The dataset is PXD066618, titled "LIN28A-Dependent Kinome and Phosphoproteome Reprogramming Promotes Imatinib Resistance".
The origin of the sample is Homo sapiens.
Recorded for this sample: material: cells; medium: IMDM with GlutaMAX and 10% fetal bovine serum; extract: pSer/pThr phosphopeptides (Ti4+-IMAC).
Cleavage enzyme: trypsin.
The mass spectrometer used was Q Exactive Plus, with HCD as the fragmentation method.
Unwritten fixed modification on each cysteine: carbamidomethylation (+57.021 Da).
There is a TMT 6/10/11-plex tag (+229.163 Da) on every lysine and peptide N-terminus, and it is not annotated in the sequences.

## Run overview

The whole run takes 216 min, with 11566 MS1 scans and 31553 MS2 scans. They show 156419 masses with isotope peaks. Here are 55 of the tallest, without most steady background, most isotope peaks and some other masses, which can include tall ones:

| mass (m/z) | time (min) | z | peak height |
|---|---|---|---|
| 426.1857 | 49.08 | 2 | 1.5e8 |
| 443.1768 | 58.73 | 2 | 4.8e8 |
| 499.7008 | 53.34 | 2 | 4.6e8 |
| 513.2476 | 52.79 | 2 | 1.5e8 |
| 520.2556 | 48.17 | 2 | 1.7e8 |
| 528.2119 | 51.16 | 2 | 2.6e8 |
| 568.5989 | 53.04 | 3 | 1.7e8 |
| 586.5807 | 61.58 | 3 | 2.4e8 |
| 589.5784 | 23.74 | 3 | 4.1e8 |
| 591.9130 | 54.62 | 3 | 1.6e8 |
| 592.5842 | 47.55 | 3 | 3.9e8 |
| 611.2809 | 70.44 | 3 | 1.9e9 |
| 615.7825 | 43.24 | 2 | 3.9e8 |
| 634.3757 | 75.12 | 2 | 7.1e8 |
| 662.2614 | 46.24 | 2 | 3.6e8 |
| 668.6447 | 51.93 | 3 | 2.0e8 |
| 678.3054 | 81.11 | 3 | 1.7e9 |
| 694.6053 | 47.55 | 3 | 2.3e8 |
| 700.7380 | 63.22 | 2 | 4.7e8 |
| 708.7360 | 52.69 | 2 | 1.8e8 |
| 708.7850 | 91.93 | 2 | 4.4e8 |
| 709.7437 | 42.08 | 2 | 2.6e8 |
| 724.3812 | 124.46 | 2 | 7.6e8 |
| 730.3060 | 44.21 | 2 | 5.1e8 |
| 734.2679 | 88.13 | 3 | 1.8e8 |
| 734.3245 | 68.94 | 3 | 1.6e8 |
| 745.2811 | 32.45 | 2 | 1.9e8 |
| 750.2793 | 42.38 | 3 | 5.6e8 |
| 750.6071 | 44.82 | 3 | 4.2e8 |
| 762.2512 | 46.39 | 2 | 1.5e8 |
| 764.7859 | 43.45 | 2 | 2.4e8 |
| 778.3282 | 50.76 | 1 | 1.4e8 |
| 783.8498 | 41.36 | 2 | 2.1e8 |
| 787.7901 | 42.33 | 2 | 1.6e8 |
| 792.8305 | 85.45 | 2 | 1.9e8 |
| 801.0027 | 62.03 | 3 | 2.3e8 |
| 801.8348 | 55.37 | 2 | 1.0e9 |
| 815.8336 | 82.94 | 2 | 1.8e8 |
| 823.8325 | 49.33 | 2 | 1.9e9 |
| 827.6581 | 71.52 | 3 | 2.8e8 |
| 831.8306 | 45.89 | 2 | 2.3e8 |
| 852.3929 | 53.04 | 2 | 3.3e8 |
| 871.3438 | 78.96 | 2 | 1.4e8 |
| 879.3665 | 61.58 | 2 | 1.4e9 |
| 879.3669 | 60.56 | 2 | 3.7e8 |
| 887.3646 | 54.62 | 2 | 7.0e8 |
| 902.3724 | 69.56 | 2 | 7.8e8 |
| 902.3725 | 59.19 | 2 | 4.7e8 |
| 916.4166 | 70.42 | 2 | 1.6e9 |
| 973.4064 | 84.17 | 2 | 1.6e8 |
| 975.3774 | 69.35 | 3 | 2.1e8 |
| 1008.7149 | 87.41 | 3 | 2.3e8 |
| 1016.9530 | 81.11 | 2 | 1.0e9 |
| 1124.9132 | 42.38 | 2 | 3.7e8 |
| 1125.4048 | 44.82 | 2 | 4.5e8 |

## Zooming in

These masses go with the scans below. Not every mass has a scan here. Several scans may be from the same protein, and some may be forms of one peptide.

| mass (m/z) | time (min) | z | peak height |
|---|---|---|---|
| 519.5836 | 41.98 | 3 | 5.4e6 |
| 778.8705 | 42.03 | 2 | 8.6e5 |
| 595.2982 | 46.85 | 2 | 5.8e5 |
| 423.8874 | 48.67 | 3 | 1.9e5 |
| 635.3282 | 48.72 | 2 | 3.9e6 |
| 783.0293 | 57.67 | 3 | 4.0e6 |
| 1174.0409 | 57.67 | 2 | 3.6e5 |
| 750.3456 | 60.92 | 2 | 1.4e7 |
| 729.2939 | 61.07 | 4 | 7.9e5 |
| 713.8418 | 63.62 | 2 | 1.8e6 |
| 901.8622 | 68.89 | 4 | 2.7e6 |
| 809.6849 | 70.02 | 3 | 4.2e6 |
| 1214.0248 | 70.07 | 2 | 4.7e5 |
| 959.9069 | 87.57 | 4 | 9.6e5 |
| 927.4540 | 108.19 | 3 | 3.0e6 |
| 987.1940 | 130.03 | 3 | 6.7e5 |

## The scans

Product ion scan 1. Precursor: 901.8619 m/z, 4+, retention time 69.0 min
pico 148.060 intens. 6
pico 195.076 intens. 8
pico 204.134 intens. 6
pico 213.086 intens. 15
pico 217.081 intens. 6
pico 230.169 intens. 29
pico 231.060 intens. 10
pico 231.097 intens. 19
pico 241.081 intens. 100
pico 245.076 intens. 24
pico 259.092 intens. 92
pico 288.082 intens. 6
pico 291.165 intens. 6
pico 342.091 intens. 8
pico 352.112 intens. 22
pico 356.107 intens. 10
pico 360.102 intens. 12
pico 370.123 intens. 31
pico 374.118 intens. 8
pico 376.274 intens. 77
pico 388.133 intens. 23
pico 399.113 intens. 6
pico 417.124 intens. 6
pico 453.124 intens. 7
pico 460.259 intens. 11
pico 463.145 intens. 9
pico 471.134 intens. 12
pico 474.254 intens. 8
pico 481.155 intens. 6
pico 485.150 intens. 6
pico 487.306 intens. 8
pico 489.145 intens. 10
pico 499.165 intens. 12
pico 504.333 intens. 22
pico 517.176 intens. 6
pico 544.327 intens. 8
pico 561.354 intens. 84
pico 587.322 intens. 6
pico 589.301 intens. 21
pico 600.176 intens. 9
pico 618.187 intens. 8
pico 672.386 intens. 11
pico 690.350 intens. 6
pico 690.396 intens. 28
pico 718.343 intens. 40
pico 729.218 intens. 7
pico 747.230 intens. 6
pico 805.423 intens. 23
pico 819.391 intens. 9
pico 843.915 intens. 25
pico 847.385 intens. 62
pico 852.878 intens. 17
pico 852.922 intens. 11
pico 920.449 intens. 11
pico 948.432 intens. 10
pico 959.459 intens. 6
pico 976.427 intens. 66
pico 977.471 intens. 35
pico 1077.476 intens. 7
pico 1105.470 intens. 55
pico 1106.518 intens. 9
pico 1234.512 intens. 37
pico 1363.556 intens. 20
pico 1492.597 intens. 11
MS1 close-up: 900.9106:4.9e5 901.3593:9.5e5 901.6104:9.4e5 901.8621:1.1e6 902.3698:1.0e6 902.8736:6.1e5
Proposed peptides: {"TEEEEEEEEEEEEDDEEEEGDDEGQK as its M+2 isotope": "99%"}
From: Apoptotic chromatin condensation inducer in the nucleus (ACIN1, Q9UKV3)
Ion assignments: 241.081 int. EE-18, 259.092 int. EE, 561.354 y3, 376.274 y1, 976.427 b6, 847.385 b5, 1105.470 b7, 718.343 b4, 1234.512 b8, 977.471 y7, 370.123 int. EEE-18, 230.169 intact tag, 690.396 y4, 245.076 int. ED, 805.423 y5, 388.133 int. EEE, 504.333 y2, 589.301 b3, 1363.556 b9, 231.097 int. EE-28, 360.102 int. EDD, 920.449 y6, 672.386 y4-18, 1492.597 b10, 460.259 b2, 356.107 int. EED-18, 948.432 a6, 231.060 int. DD, 489.145 int. EEDD, 819.391 a5, 1106.518 y8, 342.091 int. EDD-18, 544.327 y3-17, 487.306 y2-17, 374.118 int. EED, 1077.476 a7, 517.176 int. EEEE, 288.082 int. GDD, 417.124 int. EGDD, 959.459 y7-18, 690.350 a4, 217.081 int. ED-28

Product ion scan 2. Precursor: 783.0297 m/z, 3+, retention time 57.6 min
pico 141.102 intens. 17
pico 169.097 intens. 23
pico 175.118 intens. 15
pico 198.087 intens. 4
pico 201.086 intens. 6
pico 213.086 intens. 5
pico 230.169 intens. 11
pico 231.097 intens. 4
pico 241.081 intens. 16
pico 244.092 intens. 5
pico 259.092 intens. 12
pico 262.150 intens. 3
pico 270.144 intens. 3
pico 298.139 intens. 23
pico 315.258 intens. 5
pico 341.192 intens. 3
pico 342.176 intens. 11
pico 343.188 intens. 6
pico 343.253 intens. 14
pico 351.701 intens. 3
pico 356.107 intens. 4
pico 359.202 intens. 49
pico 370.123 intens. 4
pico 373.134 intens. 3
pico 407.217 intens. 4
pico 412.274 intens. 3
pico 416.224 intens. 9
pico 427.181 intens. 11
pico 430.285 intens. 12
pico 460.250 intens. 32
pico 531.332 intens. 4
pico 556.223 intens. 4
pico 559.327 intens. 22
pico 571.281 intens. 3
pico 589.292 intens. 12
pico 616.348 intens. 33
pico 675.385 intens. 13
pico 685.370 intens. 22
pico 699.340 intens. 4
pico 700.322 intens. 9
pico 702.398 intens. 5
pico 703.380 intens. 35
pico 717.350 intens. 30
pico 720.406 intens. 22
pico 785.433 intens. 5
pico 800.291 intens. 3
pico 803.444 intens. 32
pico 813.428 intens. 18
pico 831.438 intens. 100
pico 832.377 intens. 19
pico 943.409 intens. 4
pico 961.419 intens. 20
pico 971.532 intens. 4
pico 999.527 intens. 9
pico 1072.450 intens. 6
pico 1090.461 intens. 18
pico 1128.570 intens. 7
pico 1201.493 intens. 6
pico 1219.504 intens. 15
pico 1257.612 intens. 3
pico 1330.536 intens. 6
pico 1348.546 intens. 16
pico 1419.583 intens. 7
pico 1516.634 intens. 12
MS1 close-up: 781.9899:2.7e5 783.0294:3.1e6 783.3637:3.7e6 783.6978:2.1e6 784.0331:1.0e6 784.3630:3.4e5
Proposed peptides: {"LSEGSQPAEEEEDQETPSR": "99%"}
From: Apoptotic chromatin condensation inducer in the nucleus (ACIN1, Q9UKV3)
Ion assignments: 831.438 b6, 359.202 y3, 703.380 b5, 616.348 b4, 460.250 y4, 803.444 a6, 717.350 y6, 298.139 int. PAE, 169.097 int. PA, 685.370 b5-18, 559.327 b3, 961.419 y8, 832.377 y7, 1090.461 y9, 813.428 b6-18, 141.102 int. PA-28, 241.081 int. EE-18, 1348.546 y11, 1219.504 y10, 175.118 y1, 343.253 b1, 675.385 a5, 259.092 int. EE, 430.285 b2, 589.292 y5, 1516.634 y13, 342.176 y3-17, 230.169 intact tag, 427.181 int. PAEE, 700.322 y6-17, 999.527 b8, 1128.570 b9, 1419.583 y12, 1330.536 y11-18, 1201.493 y10-18, 201.086 int. AE, 1072.450 y9-18, 315.258 a1, 244.092 int. DQ, 213.086 int. ET-18, 531.332 a3, 943.409 y8-18, 231.097 int. ET, 556.223 int. PAEEE, 699.340 y6-18, 971.532 a8, 262.150 y2, 571.281 y5-18, 373.134 int. EDQ, 412.274 b2-18, 1257.612 b10, 341.192 y3-18

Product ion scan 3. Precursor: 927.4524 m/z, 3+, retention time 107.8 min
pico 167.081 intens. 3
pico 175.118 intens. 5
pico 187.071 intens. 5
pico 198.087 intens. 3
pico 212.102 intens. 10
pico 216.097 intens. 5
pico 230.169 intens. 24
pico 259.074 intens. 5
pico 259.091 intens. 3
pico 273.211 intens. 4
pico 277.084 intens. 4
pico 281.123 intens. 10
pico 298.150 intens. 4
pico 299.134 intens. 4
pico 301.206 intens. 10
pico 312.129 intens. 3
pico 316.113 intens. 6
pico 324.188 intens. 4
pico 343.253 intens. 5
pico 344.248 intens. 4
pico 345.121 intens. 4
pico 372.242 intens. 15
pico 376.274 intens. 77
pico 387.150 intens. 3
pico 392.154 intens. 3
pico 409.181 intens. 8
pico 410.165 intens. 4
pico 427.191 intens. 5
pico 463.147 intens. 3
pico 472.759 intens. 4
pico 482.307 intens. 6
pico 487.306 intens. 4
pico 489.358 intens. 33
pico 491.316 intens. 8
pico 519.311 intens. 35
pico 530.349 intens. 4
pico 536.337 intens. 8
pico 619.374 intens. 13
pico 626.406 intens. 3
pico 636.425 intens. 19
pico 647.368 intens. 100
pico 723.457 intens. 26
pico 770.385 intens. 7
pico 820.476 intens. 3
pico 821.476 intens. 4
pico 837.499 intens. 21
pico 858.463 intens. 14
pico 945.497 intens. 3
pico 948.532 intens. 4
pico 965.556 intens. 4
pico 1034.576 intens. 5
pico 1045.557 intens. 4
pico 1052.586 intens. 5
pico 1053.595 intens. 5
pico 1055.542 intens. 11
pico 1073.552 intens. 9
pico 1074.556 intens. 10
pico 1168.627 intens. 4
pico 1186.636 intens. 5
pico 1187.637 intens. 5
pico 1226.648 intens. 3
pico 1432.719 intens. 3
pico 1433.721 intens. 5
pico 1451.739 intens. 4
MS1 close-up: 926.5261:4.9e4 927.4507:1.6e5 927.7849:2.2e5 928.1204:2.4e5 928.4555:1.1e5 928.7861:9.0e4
Proposed peptides: {"AAFQPNSQIGEEM(+15.99)S(+79.97)QNSFIK": "98%"}
From: Apoptotic chromatin condensation inducer in the nucleus (ACIN1, Q9UKV3)
Ion assignments: 647.368 b4, 376.274 y1, 519.311 b3, 489.358 y2, 723.457 y4, 230.169 intact tag, 837.499 y5, 636.425 y3, 372.242 b2, 858.463 b6, 619.374 a4, 1055.542 b8-18, 1074.556 b8+i, 281.123 int. PNS-18, 301.206 b1, 212.102 int. PN, 1073.552 b8, 491.316 a3, 316.113 int. GEE, 259.074 int. EM(+15.99)-18, 1187.637 b9+i, 1034.576 y7-98, 1186.636 b9, 187.071 int. GE, 427.191 int. QPNS, 216.097 int. SQ, 277.084 int. EM(+15.99), 344.248 a2, 299.134 int. PNS, 273.211 a1, 965.556 y6, 1168.627 b9-18, 1045.557 a8, 948.532 y6-17, 821.476 y5-17+i, 820.476 y5-17, 463.147 int. GEEM(+15.99), 198.087 int. SQ-18, 945.497 b7, 259.091 int. EE

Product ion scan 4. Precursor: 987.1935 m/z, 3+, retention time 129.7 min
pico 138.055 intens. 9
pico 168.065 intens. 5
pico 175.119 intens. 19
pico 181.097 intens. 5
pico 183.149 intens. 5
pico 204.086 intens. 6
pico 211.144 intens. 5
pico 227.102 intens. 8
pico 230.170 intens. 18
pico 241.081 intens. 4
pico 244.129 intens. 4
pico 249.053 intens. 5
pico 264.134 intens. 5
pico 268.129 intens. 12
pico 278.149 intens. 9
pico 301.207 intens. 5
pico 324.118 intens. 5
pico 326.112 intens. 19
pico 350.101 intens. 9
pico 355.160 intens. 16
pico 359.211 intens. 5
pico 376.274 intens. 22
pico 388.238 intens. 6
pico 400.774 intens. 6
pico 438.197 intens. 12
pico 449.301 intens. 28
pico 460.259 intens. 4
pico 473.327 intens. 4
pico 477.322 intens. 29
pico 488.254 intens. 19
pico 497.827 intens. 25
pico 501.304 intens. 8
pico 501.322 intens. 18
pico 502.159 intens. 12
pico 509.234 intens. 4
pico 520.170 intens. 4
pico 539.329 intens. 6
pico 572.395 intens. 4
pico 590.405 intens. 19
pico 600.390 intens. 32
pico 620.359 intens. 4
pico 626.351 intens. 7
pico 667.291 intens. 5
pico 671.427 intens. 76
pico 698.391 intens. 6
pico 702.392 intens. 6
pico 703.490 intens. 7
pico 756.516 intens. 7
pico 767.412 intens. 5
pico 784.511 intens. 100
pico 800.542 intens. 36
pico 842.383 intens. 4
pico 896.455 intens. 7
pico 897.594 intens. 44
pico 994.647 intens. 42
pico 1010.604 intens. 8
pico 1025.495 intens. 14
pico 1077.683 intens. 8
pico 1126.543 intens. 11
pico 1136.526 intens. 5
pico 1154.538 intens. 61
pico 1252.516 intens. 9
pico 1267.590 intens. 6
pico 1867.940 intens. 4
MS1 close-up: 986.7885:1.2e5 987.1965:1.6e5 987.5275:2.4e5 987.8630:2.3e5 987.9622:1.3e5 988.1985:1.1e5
Proposed peptides: {"ASLVALPEQTASEEET(+79.97)PPPLLTK": "70%", "ASLVALPEQTAS(+79.97)EEETPPPLLTK": "15%", "ASLVALPEQT(+79.97)ASEEETPPPLLTK": "10%"}
From: Apoptotic chromatin condensation inducer in the nucleus (ACIN1, Q9UKV3)
Ion assignments (best match): 784.511 b6, 671.427 b5, 897.594 y6, 994.647 y7, 800.542 y5, 600.390 b4, 477.322 y2, 449.301 y6^2, 497.827 y7^2, 376.274 y1, 590.405 y3, 230.170 intact tag, 501.322 b3, 355.160 int. PEQ, 1010.604 b8, 227.102 int. PE, 1077.683 y8-98, 756.516 a6, 703.490 y4, 388.238 b2, 400.774 y5^2, 183.149 int. LP-28, 301.207 b1, 211.144 int. LP, 572.395 y3-18, 473.327 a3, 1867.940 b16-98

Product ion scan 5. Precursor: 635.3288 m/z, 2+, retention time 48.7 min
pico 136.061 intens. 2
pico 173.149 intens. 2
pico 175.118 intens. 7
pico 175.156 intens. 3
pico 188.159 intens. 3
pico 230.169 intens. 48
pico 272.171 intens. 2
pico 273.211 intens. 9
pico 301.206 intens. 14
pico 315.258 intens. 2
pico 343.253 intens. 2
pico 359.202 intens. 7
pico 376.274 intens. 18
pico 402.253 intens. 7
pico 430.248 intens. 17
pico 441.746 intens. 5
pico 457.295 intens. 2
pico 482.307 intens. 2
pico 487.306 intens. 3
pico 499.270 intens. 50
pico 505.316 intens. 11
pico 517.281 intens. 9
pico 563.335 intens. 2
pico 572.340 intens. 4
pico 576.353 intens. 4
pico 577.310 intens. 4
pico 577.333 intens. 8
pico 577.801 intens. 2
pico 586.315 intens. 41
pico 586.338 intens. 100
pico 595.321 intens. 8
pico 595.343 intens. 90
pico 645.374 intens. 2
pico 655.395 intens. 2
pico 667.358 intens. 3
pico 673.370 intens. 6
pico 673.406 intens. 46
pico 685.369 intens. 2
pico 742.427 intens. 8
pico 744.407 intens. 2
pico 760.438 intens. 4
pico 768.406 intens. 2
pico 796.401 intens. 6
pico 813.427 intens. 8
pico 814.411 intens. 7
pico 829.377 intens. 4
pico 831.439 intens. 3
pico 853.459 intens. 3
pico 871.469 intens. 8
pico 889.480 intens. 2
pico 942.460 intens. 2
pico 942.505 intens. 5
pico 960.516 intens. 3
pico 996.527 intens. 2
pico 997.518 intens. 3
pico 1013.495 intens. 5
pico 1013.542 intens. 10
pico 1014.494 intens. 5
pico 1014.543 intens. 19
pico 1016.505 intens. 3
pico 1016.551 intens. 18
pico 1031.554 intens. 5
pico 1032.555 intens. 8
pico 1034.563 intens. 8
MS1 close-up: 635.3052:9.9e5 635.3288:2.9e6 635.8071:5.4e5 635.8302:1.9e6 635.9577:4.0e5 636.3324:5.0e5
Proposed peptides: {"AES(+79.97)PAEK": "99%"}
From: Apoptotic chromatin condensation inducer in the nucleus (ACIN1, Q9UKV3)
Ion assignments: 586.338 prec-98^2, 499.270 b3-98, 230.169 intact tag, 673.406 y4, 376.274 y1, 430.248 b2, 301.206 b1, 505.316 y2, 273.211 a1, 742.427 y5-98, 871.469 y6-98, 402.253 a2, 796.401 b6-98, 576.353 y3, 667.358 b5-98, 487.306 y2-18, 655.395 y4-18

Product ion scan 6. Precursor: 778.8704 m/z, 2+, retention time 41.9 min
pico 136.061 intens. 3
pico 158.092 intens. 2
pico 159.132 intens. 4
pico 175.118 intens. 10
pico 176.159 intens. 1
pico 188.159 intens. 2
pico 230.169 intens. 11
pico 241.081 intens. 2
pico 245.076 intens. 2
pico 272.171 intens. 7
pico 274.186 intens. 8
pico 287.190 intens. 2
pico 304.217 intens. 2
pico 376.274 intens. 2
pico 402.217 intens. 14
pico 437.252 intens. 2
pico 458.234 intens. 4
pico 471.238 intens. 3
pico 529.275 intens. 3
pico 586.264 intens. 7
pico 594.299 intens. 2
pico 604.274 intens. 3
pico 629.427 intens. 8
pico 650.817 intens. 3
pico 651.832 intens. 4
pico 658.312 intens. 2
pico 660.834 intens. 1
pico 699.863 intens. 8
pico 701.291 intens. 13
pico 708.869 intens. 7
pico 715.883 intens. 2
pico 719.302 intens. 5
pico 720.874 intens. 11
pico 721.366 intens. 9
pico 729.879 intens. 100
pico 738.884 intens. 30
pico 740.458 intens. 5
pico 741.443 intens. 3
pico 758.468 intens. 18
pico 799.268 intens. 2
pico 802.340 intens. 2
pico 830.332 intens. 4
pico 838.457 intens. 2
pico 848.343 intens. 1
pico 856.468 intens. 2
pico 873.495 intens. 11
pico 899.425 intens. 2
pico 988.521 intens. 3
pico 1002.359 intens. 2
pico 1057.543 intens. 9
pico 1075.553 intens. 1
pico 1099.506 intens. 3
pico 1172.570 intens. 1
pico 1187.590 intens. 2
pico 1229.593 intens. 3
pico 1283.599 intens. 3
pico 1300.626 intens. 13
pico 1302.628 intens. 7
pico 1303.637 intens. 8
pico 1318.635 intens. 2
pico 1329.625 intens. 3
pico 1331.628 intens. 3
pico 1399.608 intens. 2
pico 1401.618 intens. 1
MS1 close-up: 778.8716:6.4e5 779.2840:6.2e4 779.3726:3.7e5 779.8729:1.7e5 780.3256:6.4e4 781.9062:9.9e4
Proposed peptides: {"GDS(+79.97)DDEKPR": "99%"}
From: Apoptotic chromatin condensation inducer in the nucleus (ACIN1, Q9UKV3)
Ion assignments: 729.879 prec-98^2, 758.468 y4, 402.217 b2, 701.291 b5-98, 873.495 y5, 230.169 intact tag, 175.118 y1, 1057.543 y7-98, 629.427 y3, 272.171 y2, 586.264 b4-98, 740.458 y4-18, 830.332 b6-98, 529.275 y7-98^2, 471.238 b3-98, 988.521 y6, 741.443 y4-17, 287.190 b1, 594.299 b7-98^2, 437.252 y5^2, 799.268 b5, 856.468 y5-17, 158.092 y1-17, 245.076 int. DE, 1187.590 b7-98, 1172.570 y8-98

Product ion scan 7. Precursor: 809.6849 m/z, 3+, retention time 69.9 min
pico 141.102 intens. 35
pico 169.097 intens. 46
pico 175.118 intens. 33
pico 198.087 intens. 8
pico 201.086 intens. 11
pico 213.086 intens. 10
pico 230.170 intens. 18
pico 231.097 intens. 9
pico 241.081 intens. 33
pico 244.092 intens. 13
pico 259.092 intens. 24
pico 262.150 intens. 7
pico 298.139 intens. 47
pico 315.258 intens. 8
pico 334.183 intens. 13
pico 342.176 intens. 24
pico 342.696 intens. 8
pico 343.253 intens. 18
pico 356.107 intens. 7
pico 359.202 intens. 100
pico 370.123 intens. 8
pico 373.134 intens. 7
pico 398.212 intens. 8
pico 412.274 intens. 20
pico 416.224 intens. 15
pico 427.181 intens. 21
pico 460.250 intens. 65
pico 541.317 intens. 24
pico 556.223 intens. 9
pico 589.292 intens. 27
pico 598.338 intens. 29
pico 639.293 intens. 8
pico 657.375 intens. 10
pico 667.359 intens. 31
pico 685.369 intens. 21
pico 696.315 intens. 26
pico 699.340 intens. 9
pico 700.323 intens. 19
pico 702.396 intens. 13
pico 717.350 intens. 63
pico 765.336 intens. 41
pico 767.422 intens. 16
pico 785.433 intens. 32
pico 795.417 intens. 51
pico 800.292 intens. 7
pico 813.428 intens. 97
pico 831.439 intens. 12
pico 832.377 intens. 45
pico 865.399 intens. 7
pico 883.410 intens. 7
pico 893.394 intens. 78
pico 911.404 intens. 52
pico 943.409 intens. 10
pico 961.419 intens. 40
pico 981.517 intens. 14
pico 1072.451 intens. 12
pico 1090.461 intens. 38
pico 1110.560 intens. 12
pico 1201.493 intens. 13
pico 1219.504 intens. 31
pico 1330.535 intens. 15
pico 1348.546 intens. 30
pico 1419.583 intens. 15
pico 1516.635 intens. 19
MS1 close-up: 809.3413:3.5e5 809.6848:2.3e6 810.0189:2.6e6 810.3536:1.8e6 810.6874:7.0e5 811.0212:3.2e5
Against scan 2, the neutral mass is about 79.97 Da heavier. The peaks in common include that scan's y6, y7, y8, y9, y10, y11, y12 and y13. Shifted by that mass: that scan's b3 to 639.293, b4 to 696.315, b6 to 911.404.
Proposed peptides: {"LS(+79.97)EGSQPAEEEEDQETPSR": "99%"}
From: Apoptotic chromatin condensation inducer in the nucleus (ACIN1, Q9UKV3)
Ion assignments: 359.202 y3, 813.428 b6-98, 893.394 b6-18, 460.250 y4, 717.350 y6, 911.404 b6, 298.139 int. PAE, 169.097 int. PA, 832.377 y7, 765.336 b5-18, 961.419 y8, 1090.461 y9, 141.102 int. PA-28, 241.081 int. EE-18, 175.118 y1, 1219.504 y10, 1348.546 y11, 598.338 b4-98, 589.292 y5, 696.315 b4, 541.317 b3-98, 259.092 int. EE, 342.176 y3-17, 685.369 b5-98, 427.181 int. PAEE, 412.274 b2-98, 700.323 y6-17, 1516.635 y13, 343.253 b1, 230.170 intact tag, 1330.535 y11-18, 1419.583 y12, 981.517 b8-98, 244.092 int. DQ, 1201.493 y10-18, 1110.560 b9-98, 1072.451 y9-18, 201.086 int. AE, 943.409 y8-18, 213.086 int. ET-18, 699.340 y6-18, 231.097 int. ET, 556.223 int. PAEEE, 639.293 b3, 315.258 a1, 883.410 a6, 262.150 y2, 373.134 int. EDQ

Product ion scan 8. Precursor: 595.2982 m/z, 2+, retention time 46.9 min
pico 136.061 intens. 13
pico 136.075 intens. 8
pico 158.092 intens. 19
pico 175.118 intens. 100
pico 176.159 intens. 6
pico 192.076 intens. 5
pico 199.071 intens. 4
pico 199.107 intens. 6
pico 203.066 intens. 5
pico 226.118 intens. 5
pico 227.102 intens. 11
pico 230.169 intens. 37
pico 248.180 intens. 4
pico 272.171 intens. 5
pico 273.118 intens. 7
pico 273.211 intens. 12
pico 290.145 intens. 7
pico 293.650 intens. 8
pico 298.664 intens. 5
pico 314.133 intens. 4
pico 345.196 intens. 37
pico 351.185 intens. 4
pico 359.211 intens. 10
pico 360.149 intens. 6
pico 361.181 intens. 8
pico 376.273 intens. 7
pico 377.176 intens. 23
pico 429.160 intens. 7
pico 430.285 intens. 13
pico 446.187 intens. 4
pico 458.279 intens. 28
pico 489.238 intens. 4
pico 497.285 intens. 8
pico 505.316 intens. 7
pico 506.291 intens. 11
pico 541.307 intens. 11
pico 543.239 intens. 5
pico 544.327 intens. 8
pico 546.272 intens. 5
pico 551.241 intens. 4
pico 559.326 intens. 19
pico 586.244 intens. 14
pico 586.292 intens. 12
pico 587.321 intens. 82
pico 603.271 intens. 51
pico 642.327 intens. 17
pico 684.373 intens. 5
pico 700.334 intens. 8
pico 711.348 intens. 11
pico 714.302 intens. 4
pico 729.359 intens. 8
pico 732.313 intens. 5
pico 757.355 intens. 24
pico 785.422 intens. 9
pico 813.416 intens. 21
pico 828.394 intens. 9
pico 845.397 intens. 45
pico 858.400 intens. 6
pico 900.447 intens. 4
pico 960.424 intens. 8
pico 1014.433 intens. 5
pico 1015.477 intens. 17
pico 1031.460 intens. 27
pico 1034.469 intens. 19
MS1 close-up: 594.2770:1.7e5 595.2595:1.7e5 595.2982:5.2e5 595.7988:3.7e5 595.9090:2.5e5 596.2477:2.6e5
Proposed peptides: {"DLEPESDR": "99%"}
From: Apoptotic chromatin condensation inducer in the nucleus (ACIN1, Q9UKV3)
Ion assignments: 175.118 y1, 587.321 b3, 603.271 y5, 845.397 y7, 230.169 intact tag, 345.196 b1, 458.279 b2, 377.176 y3, 813.416 b5, 158.092 y1-17, 559.326 a3, 1015.477 b7, 586.244 y5-17, 430.285 a2, 586.292 prec-18^2, 227.102 int. EP, 785.422 a5, 273.118 y2-17, 429.160 int. PESD, 290.145 y2, 360.149 y3-17, 199.107 int. EP-28, 684.373 b4, 203.066 int. SD, 732.313 y6, 314.133 int. PES, 714.302 y6-18, 900.447 b6

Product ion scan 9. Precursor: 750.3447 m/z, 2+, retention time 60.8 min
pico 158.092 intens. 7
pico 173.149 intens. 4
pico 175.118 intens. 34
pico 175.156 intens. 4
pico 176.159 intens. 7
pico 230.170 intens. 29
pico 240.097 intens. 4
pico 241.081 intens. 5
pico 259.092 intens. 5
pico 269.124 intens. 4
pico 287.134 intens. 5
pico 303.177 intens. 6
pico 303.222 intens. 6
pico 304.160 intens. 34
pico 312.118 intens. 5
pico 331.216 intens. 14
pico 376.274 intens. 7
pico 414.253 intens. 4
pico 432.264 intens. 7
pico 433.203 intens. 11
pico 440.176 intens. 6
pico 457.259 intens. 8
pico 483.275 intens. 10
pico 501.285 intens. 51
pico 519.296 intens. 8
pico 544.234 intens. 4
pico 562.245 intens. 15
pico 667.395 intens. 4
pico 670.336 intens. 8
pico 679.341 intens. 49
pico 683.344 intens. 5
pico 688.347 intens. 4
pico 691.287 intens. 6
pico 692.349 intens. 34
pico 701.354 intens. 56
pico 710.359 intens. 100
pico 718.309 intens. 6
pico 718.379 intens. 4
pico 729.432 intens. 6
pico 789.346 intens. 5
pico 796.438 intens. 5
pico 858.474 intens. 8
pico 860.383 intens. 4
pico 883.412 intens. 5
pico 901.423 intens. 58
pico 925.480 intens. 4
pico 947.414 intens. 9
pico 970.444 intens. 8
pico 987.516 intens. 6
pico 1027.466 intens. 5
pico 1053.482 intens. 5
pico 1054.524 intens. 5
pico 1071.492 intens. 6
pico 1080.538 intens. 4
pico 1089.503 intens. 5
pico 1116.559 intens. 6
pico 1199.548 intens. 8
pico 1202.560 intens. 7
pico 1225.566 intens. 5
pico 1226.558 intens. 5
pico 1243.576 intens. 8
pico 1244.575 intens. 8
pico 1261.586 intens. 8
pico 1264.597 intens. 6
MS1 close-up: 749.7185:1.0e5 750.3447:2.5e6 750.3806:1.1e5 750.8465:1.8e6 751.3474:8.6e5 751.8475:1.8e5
Proposed peptides: {"TTS(+79.97)PLEEEER": "99%"}
From: Apoptotic chromatin condensation inducer in the nucleus (ACIN1, Q9UKV3)
Ion assignments: 901.423 y7, 701.354 prec-98^2, 501.285 b3-98, 175.118 y1, 304.160 y2, 230.170 intact tag, 562.245 y4, 331.216 b1, 433.203 y3, 970.444 y8-98, 432.264 b2, 158.092 y1-17, 303.222 a1, 691.287 y5, 1071.492 y9-98, 241.081 int. EE-18, 259.092 int. EE, 883.412 y7-18, 287.134 y2-17, 414.253 b2-18, 544.234 y4-18

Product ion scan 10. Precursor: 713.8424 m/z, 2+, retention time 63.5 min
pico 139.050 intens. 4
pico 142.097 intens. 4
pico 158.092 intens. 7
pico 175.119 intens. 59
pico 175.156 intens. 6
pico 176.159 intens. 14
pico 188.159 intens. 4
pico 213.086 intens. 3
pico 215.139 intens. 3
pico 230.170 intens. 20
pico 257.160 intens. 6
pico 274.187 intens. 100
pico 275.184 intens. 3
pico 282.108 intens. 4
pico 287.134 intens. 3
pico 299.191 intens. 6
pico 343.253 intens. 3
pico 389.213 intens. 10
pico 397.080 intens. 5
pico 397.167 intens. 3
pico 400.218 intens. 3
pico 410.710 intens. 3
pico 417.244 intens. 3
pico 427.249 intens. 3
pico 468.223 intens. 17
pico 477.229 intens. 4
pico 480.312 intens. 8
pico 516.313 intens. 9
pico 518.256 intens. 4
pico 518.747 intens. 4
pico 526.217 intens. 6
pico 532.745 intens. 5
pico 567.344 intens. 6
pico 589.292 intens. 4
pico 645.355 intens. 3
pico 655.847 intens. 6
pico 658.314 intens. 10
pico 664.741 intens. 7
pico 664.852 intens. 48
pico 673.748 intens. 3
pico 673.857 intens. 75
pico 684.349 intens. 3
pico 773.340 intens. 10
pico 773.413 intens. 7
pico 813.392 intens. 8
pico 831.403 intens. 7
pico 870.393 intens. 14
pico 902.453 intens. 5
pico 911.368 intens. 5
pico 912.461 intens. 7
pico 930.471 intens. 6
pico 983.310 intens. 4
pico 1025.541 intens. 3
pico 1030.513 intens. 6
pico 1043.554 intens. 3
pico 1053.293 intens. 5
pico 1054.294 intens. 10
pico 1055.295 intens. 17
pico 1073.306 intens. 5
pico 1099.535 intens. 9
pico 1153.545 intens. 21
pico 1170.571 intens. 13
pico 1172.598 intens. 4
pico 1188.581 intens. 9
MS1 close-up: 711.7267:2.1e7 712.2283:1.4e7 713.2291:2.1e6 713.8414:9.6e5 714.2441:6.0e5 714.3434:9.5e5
Proposed peptides: {"S(+79.97)QEQEVLER": "99%"}
From: Apoptotic chromatin condensation inducer in the nucleus (ACIN1, Q9UKV3)
Ion assignments: 175.119 y1, 664.852 prec-98^2, 230.170 intact tag, 516.313 y4, 813.392 b5-98, 158.092 y1-17, 773.413 y6, 912.461 b6-98, 1030.513 y8, 911.368 b5, 902.453 y7, 397.167 b1, 1025.541 b7-98, 427.249 b2-98, 417.244 y3, 684.349 b4-98, 645.355 y5, 287.134 y2-17, 400.218 y3-17

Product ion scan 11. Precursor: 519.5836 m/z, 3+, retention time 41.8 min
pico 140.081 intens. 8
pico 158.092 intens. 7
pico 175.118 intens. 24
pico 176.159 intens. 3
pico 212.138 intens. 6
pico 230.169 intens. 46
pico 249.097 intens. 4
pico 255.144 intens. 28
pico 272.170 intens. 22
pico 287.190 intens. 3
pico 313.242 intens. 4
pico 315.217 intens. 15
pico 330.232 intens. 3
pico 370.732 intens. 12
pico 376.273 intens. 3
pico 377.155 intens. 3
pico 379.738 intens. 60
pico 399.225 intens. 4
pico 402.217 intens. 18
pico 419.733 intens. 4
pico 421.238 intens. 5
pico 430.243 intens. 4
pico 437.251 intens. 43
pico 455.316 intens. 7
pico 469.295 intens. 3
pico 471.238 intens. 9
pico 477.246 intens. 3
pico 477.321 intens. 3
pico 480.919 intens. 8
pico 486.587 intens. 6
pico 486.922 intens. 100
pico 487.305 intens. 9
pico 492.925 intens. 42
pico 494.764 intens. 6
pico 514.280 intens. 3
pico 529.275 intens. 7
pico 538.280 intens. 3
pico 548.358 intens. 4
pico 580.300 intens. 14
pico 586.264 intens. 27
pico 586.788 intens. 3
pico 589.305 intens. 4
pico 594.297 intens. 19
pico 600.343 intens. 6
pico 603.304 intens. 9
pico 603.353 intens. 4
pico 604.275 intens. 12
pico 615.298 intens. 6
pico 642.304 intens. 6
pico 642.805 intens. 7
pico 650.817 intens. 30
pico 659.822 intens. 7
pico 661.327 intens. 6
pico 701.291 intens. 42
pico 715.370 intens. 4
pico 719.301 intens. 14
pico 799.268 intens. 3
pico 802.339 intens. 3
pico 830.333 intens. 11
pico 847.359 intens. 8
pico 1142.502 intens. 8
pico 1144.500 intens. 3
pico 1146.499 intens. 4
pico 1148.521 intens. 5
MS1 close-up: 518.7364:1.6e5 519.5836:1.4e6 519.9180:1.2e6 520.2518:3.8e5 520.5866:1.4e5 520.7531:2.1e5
The same neutral mass as scan 6, in a different charge state and at about the same time. Recurring here: scan 6's b1, b2, b5, y1, y2 and y5^2.
Proposed peptides: {"GDS(+79.97)DDEKPR": "99%"}
From: Apoptotic chromatin condensation inducer in the nucleus (ACIN1, Q9UKV3)
Ion assignments: 486.922 prec-98^3, 379.738 y4^2, 230.169 intact tag, 437.251 y5^2, 701.291 b5-98, 255.144 y2-17, 586.264 b4-98, 175.118 y1, 272.170 y2, 594.297 b7-98^2, 402.217 b2, 315.217 y3^2, 370.732 y4-18^2, 830.333 b6-98, 471.238 b3-98, 487.305 int. EK, 529.275 y7-98^2, 158.092 y1-17, 455.316 int. KP, 494.764 y6^2, 287.190 b1, 586.788 y8-98^2, 469.295 int. EK-18, 799.268 b5

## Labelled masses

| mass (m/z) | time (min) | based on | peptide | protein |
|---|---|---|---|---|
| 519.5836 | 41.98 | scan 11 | GDS(+79.97)DDEKPR | ACIN1 |
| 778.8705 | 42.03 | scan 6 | GDS(+79.97)DDEKPR | ACIN1 |
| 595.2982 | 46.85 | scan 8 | DLEPESDR | ACIN1 |
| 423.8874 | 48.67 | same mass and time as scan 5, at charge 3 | AES(+79.97)PAEK | ACIN1 |
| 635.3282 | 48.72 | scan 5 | AES(+79.97)PAEK | ACIN1 |
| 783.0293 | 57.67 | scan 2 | LSEGSQPAEEEEDQETPSR | ACIN1 |
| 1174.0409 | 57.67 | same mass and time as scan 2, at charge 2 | LSEGSQPAEEEEDQETPSR | ACIN1 |
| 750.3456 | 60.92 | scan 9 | TTS(+79.97)PLEEEER | ACIN1 |
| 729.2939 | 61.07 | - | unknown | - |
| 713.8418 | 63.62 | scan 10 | S(+79.97)QEQEVLER | ACIN1 |
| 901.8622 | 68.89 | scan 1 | TEEEEEEEEEEEEDDEEEEGDDEGQK as its M+2 isotope | ACIN1 |
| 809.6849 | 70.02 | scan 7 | LS(+79.97)EGSQPAEEEEDQETPSR | ACIN1 |
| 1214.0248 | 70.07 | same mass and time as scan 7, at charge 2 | LS(+79.97)EGSQPAEEEEDQETPSR | ACIN1 |
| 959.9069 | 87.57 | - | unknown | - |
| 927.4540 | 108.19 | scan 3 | AAFQPNSQIGEEM(+15.99)S(+79.97)QNSFIK | ACIN1 |
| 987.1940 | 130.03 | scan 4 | ASLVALPEQTASEEET(+79.97)PPPLLTK (site uncertain) | ACIN1 |

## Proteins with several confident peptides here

- Scans 1, 2, 3, 4, 5, 6, 7, 8, 9, 10 and 11: 9 peptides of Apoptotic chromatin condensation inducer in the nucleus (ACIN1, Q9UKV3). These scans cover residues 119-138, 214-222, 239-257, 269-294, 328-336, 363-372, 399-421, 488-494 and 517-524 of its 1341 residues.